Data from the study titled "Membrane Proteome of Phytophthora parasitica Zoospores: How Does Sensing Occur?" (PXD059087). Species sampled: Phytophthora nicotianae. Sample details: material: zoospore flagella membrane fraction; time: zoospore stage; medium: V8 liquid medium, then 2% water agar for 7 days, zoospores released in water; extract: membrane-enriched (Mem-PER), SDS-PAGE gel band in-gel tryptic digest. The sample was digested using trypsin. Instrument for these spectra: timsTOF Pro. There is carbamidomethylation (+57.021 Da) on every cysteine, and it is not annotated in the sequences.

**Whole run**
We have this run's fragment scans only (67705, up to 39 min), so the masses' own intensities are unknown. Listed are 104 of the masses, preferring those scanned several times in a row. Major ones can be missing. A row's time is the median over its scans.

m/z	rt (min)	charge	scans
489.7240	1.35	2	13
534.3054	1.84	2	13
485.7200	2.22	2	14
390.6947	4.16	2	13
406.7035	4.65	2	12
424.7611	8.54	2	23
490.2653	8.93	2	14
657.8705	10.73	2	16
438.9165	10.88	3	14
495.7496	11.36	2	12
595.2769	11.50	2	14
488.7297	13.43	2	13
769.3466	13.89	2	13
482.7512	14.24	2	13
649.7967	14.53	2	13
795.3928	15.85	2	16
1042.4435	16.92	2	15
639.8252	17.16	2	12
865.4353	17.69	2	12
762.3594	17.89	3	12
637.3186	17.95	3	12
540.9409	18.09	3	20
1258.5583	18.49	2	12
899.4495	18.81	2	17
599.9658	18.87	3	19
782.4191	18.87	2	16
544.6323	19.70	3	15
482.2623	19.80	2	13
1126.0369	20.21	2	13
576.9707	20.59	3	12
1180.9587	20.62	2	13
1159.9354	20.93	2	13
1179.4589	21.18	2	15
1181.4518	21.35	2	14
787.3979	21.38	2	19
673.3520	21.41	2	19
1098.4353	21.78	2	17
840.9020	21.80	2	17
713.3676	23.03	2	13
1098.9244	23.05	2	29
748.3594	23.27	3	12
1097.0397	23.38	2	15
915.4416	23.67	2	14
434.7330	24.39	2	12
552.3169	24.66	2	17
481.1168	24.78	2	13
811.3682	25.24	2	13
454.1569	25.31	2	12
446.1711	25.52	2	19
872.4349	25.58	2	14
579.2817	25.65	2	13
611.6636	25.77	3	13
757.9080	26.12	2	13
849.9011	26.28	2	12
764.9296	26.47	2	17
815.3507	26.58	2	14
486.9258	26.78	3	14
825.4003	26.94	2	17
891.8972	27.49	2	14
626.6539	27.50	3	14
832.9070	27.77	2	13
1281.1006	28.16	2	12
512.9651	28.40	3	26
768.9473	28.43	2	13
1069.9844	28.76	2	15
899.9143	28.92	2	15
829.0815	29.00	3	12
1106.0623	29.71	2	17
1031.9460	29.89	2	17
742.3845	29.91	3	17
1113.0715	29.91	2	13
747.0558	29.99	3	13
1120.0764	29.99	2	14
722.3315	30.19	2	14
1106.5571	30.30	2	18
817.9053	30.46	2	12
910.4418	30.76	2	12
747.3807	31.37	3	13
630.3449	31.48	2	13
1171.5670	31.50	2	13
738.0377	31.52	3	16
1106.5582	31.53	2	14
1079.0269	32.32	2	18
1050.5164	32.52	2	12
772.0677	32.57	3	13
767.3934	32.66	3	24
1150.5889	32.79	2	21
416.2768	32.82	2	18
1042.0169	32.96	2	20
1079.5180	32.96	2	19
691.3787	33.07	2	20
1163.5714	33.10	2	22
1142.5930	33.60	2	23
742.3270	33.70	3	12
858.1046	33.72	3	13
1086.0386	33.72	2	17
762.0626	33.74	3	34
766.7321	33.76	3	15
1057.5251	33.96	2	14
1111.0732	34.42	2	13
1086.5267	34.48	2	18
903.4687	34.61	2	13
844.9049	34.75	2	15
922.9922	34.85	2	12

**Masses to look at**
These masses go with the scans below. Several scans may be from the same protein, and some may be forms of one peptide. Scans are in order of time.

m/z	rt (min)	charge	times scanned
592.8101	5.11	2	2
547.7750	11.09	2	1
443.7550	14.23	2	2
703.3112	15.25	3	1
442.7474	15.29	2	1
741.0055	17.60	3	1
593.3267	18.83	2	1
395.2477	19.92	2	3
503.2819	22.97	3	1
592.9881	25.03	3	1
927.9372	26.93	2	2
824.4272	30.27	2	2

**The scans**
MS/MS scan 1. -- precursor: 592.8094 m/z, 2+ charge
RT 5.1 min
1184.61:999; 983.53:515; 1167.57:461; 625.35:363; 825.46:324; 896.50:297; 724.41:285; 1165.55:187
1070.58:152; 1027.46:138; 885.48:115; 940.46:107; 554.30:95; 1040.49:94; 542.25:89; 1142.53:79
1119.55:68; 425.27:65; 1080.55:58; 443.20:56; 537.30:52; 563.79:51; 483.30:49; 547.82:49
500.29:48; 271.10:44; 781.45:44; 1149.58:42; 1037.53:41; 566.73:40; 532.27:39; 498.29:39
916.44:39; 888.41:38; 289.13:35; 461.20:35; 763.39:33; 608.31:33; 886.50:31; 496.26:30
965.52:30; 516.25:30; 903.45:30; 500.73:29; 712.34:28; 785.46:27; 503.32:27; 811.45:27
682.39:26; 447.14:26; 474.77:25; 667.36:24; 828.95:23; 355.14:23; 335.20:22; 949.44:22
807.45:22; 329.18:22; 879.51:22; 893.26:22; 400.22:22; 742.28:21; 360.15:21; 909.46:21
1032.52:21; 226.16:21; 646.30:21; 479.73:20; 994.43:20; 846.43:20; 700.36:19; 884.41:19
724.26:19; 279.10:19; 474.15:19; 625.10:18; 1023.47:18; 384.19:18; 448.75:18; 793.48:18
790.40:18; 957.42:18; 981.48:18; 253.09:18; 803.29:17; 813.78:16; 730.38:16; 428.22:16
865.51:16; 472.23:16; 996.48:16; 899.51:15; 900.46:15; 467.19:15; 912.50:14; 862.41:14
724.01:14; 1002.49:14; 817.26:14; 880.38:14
Matches:
* NSSATVAEHIR (firm, 99%)
Protein: Necrosis inducing protein NPP1 type (AM587_10006064, W2HPT2)
Peak labels: 271.10: b3-H2O; 360.15: b4; 425.27: y3; 443.20: b5-H2O; 448.75: y8(2+); 461.20: b5; 542.25: b6-H2O; 554.30: y4; 608.31: y5-NH3; 625.35: y5; 724.41: y6; 807.45: y7-H2O; 825.46: y7; 880.38: b9-NH3; 896.50: y8; 965.52: y9-H2O; 983.53: y9; 1070.58: y10; 1184.61: parent

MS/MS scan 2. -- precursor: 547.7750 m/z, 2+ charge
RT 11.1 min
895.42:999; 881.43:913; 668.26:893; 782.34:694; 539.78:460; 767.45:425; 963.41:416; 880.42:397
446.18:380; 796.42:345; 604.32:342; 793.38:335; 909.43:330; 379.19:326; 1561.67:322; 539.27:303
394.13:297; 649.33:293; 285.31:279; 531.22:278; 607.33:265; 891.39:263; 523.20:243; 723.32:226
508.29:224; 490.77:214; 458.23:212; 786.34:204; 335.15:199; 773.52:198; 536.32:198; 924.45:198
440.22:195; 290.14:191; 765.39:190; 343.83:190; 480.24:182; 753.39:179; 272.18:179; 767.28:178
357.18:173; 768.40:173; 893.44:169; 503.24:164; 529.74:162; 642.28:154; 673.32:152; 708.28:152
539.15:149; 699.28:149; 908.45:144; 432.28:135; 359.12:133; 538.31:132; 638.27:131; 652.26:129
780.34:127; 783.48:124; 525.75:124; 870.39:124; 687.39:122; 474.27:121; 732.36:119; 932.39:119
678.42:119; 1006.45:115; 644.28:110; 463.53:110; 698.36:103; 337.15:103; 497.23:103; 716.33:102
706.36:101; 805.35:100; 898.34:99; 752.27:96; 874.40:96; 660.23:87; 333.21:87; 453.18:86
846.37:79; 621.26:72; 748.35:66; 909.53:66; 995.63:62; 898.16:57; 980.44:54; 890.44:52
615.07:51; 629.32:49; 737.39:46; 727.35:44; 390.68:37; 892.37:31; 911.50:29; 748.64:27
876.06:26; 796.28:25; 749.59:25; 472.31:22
Matches: no reliable match

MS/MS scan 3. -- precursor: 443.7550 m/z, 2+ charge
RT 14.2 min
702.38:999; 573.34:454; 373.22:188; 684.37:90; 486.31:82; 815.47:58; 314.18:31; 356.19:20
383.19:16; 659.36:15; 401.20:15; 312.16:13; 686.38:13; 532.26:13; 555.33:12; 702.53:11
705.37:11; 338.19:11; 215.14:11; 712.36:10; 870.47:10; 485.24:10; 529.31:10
Matches:
* ALESLPTR (firm, 99%)
Protein: Necrosis inducing protein NPP1 type (AM587_10006064, W2HPT2)
Peak labels: 356.19: y3-NH3; 373.22: y3; 383.19: b4-H2O; 401.20: b4; 486.31: y4; 555.33: y5-H2O; 573.34: y5; 684.37: y6-H2O; 702.38: y6; 815.47: y7

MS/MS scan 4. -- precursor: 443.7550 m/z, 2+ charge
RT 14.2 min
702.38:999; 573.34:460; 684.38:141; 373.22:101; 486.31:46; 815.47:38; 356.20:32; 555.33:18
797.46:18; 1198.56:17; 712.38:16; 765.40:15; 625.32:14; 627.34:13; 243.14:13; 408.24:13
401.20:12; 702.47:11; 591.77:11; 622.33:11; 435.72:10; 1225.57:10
Same precursor as scan 3 and at about the same time. The peaks in common include scan 3's b4, y3, y4, y5, y6 and y7.
Matches:
* ALESLPTR (firm, 99%)
Protein: Necrosis inducing protein NPP1 type (AM587_10006064, W2HPT2)
Peak labels: 243.14: int. LE; 356.20: y3-NH3; 373.22: y3; 401.20: b4; 408.24: y7(2+); 486.31: y4; 555.33: y5-H2O; 573.34: y5; 684.38: y6-H2O; 702.38: y6; 797.46: y7-H2O; 815.47: y7

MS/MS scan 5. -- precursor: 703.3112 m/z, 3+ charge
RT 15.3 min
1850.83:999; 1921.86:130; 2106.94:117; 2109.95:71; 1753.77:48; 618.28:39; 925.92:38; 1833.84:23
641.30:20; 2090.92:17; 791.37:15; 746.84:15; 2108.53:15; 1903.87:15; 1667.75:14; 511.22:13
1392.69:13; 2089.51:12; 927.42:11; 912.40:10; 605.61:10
Matches:
* DAAPSSSSPTTSSMHVEMASK (tentative, 60%)
Protein: PH domain-containing protein (AM587_10008268, W2KUH3), if the peptide is right
Peak labels: 511.22: b6-H2O; 746.84: y14(2+); 925.92: y18(2+); 1753.77: y17; 1850.83: y18; 1903.87: y19-H2O; 1921.86: y19

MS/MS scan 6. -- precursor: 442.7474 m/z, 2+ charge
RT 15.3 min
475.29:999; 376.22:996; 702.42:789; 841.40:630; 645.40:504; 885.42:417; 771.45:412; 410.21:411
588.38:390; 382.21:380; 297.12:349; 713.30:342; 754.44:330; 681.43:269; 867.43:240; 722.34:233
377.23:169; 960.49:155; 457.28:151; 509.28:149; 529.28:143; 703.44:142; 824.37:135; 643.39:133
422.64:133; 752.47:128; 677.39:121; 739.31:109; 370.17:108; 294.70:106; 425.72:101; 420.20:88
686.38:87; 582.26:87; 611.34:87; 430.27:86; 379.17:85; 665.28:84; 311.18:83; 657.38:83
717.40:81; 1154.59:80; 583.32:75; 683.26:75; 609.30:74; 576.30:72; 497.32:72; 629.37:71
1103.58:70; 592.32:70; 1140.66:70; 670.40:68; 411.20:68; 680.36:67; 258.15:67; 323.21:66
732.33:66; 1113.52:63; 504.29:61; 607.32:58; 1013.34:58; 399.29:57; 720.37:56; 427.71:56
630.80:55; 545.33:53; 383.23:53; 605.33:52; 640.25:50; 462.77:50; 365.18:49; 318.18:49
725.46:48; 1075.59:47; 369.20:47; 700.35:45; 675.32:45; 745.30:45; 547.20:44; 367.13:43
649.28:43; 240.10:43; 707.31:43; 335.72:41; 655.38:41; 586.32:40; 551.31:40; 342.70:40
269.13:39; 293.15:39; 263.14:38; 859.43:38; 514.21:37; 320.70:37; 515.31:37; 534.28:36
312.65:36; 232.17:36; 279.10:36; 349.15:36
Matches:
* (pyro)-QAGGLVTQK (firm, 99%)
Protein: PH domain-containing protein (AM587_10008268, W2KUH3)
Peak labels: 240.10: b3; 258.15: y2-NH3; 269.13: a4; 294.70: y5(2+); 297.12: b4; 342.70: y7-H2O(2+); 376.22: y3; 382.21: a5; 410.21: b5; 457.28: y4-H2O; 475.29: y4; 509.28: b6; 588.38: y5; 592.32: b7-H2O; 645.40: y6; 702.42: y7; 720.37: b8-H2O

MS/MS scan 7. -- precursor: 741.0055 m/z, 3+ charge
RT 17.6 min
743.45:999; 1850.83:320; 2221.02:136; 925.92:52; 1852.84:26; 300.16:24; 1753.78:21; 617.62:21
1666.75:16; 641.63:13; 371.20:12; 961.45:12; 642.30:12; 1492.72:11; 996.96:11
Matches:
* LDAAPSSSSPTTSSMHVEMASK (good, 90%)
Protein: PH domain-containing protein (AM587_10008268, W2KUH3)
Peak labels: 300.16: b3; 371.20: b4; 642.30: b7; 925.92: y18(2+); 961.45: y19(2+); 996.96: y20(2+); 1666.75: y16; 1753.78: y17; 1850.83: y18; 2221.02: parent

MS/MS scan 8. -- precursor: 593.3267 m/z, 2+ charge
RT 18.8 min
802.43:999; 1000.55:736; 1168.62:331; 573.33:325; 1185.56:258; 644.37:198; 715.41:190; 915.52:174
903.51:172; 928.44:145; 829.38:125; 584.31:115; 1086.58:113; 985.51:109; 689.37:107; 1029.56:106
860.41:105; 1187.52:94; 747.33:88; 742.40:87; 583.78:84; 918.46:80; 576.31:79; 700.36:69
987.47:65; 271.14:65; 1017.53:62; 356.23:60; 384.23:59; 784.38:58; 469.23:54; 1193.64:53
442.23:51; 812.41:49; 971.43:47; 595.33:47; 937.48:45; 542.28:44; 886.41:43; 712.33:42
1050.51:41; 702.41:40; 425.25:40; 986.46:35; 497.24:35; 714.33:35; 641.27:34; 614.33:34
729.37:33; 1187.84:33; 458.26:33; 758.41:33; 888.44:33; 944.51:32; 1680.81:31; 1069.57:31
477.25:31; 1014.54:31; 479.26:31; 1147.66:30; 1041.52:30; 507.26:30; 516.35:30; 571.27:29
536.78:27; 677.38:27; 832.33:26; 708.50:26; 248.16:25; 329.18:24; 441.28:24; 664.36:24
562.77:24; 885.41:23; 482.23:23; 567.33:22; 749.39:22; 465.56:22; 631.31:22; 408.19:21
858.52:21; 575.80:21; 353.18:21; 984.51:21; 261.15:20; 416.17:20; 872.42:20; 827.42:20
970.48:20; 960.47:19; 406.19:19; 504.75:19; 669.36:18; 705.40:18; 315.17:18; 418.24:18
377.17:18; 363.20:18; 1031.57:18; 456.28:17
Matches:
* VGNISAAPTDKL (firm, 99%)
Protein: PH domain-containing protein (AM587_10008268, W2KUH3)
Peak labels: 271.14: b3; 356.23: a4; 384.23: b4; 442.23: int. PTDK; 458.26: y9(2+); 573.33: y5; 644.37: y6; 715.41: y7; 802.43: y8; 915.52: y9; 1029.56: y10; 1086.58: y11

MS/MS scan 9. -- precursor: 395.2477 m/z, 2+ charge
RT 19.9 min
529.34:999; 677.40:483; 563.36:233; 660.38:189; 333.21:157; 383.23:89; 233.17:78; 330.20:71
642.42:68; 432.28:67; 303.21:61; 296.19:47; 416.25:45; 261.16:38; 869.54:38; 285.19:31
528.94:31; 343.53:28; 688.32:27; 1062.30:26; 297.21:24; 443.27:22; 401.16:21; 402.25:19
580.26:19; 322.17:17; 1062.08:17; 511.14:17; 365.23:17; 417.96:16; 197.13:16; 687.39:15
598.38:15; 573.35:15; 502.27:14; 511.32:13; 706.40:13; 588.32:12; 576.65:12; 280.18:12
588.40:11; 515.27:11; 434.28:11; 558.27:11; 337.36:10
Matches:
* FLPVVSK (good, 95%)
Protein: Necrosis inducing protein NPP1 type (AM587_10006064, W2HPT2)
Peak labels: 261.16: b2; 333.21: y3; 383.23: int. PVVS; 432.28: y4; 511.32: y5-H2O; 529.34: y5; 642.42: y6

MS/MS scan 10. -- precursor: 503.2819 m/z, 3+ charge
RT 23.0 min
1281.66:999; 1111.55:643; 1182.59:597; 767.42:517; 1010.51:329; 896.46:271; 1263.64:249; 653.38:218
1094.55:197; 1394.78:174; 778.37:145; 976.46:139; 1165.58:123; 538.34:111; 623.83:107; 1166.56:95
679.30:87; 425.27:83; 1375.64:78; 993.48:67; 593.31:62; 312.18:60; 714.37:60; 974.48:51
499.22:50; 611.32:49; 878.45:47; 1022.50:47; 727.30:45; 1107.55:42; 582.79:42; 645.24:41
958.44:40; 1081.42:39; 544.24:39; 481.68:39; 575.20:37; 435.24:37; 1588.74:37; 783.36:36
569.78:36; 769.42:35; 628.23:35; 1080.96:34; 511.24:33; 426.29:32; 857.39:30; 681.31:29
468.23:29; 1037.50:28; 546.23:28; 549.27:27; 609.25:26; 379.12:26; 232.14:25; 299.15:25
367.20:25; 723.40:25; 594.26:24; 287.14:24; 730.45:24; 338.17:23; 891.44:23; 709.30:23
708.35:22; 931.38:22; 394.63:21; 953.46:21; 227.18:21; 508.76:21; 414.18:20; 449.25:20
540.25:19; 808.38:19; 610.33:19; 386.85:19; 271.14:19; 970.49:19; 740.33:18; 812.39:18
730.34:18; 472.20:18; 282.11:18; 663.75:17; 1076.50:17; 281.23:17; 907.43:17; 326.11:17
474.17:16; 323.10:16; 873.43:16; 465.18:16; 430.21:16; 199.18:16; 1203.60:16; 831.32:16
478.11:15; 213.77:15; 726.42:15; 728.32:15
Matches:
* LIVATNENDILHR (firm, 99%)
Protein: Necrosis inducing protein NPP1 type (AM587_10006064, W2HPT2)
Peak labels: 199.18: a2; 227.18: b2; 287.14: int. ATN; 312.18: y2; 425.27: y3; 538.34: y4; 582.79: y10-H2O(2+); 653.38: y5; 723.40: b7-H2O; 767.42: y6; 878.45: y7-H2O; 896.46: y7; 953.46: b9-NH3; 970.49: b9; 993.48: y8-NH3; 1010.51: y8; 1094.55: y9-NH3; 1111.55: y9; 1165.58: y10-NH3; 1182.59: y10; 1263.64: y11-H2O; 1281.66: y11

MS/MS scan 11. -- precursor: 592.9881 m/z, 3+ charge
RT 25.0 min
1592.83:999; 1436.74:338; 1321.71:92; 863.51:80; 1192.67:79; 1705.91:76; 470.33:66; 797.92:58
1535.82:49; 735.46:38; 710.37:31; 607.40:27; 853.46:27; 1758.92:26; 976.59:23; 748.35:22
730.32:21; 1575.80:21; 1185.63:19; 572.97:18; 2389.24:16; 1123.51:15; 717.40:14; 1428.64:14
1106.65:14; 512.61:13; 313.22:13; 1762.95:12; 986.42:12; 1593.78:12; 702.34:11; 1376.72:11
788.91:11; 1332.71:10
Matches:
* ALGVDESEIQQHPILK (firm, 99%)
Protein: Necrosis inducing protein NPP1 type (AM587_10006064, W2HPT2)
Peak labels: 470.33: y4; 512.61: y13(3+); 607.40: y5; 710.37: y12-NH3(2+); 735.46: y6; 853.46: y15(2+); 863.51: y7; 976.59: y8; 1192.67: y10; 1321.71: y11; 1436.74: y12; 1535.82: y13; 1575.80: y14-NH3; 1592.83: y14; 1705.91: y15

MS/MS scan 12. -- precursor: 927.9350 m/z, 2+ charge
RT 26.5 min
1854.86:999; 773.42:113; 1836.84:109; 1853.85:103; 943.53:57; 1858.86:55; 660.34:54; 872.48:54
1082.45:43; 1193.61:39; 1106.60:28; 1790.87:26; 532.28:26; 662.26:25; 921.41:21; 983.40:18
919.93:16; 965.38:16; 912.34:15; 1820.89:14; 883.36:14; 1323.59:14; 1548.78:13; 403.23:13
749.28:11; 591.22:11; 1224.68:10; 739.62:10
Matches:
* AQDEM(ox)ASYAVLQEEVR (firm, 99%)
Protein: Necrosis inducing protein NPP1 type (AM587_10006064, W2HPT2)
Peak labels: 403.23: y3; 532.28: y4; 660.34: y5; 662.26: b6; 749.28: b7; 773.42: y6; 872.48: y7; 912.34: b8; 943.53: y8; 965.38: b9-H2O; 1082.45: b10; 1106.60: y9; 1193.61: y10; 1323.59: b12; 1854.86: parent

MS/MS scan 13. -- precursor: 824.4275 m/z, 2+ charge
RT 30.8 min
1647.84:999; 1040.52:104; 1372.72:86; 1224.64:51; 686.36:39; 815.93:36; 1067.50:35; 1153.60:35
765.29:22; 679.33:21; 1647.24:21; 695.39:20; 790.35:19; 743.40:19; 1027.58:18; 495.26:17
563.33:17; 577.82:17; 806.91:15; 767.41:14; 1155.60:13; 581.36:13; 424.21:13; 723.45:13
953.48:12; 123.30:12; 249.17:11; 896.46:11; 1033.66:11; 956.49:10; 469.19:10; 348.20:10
Matches:
* YLFALSGENHDILR (firm, 99%)
Protein: Necrosis inducing protein NPP1 type (AM587_10006064, W2HPT2)
Peak labels: 495.26: b4; 686.36: y12(2+); 767.41: y6; 815.93: parent-NH3(2+); 896.46: y7; 953.48: y8; 1040.52: y9; 1153.60: y10; 1224.64: y11

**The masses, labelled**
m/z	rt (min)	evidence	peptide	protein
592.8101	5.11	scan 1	NSSATVAEHIR	Necrosis inducing protein NPP1 type (W2HPT2)
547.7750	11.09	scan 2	unknown	-
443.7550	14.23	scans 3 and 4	ALESLPTR	Necrosis inducing protein NPP1 type (W2HPT2)
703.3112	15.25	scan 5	DAAPSSSSPTTSSMHVEMASK (uncertain)	PH domain-containing protein (W2KUH3), if the peptide is right
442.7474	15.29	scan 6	(pyro)-QAGGLVTQK	PH domain-containing protein (W2KUH3)
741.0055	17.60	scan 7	LDAAPSSSSPTTSSMHVEMASK	PH domain-containing protein (W2KUH3)
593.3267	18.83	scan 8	VGNISAAPTDKL	PH domain-containing protein (W2KUH3)
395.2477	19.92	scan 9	FLPVVSK	Necrosis inducing protein NPP1 type (W2HPT2)
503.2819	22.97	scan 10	LIVATNENDILHR	Necrosis inducing protein NPP1 type (W2HPT2)
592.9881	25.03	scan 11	ALGVDESEIQQHPILK	Necrosis inducing protein NPP1 type (W2HPT2)
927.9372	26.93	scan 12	AQDEM(ox)ASYAVLQEEVR	Necrosis inducing protein NPP1 type (W2HPT2)
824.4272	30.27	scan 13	YLFALSGENHDILR	Necrosis inducing protein NPP1 type (W2HPT2)

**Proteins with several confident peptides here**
- Scans 1, 3, 4, 9, 10, 11, 12 and 13: 7 peptides of Necrosis inducing protein NPP1 type (AM587_10006064, W2HPT2). These scans cover residues 293-305, 336-349, 371-386, 438-468 and 474-484 of its 532 residues.
- Scans 6, 7 and 8: 3 peptides of PH domain-containing protein (AM587_10008268, W2KUH3). These scans cover residues 122-130 and 139-171 of its 198 residues. Scan 5 may belong here too.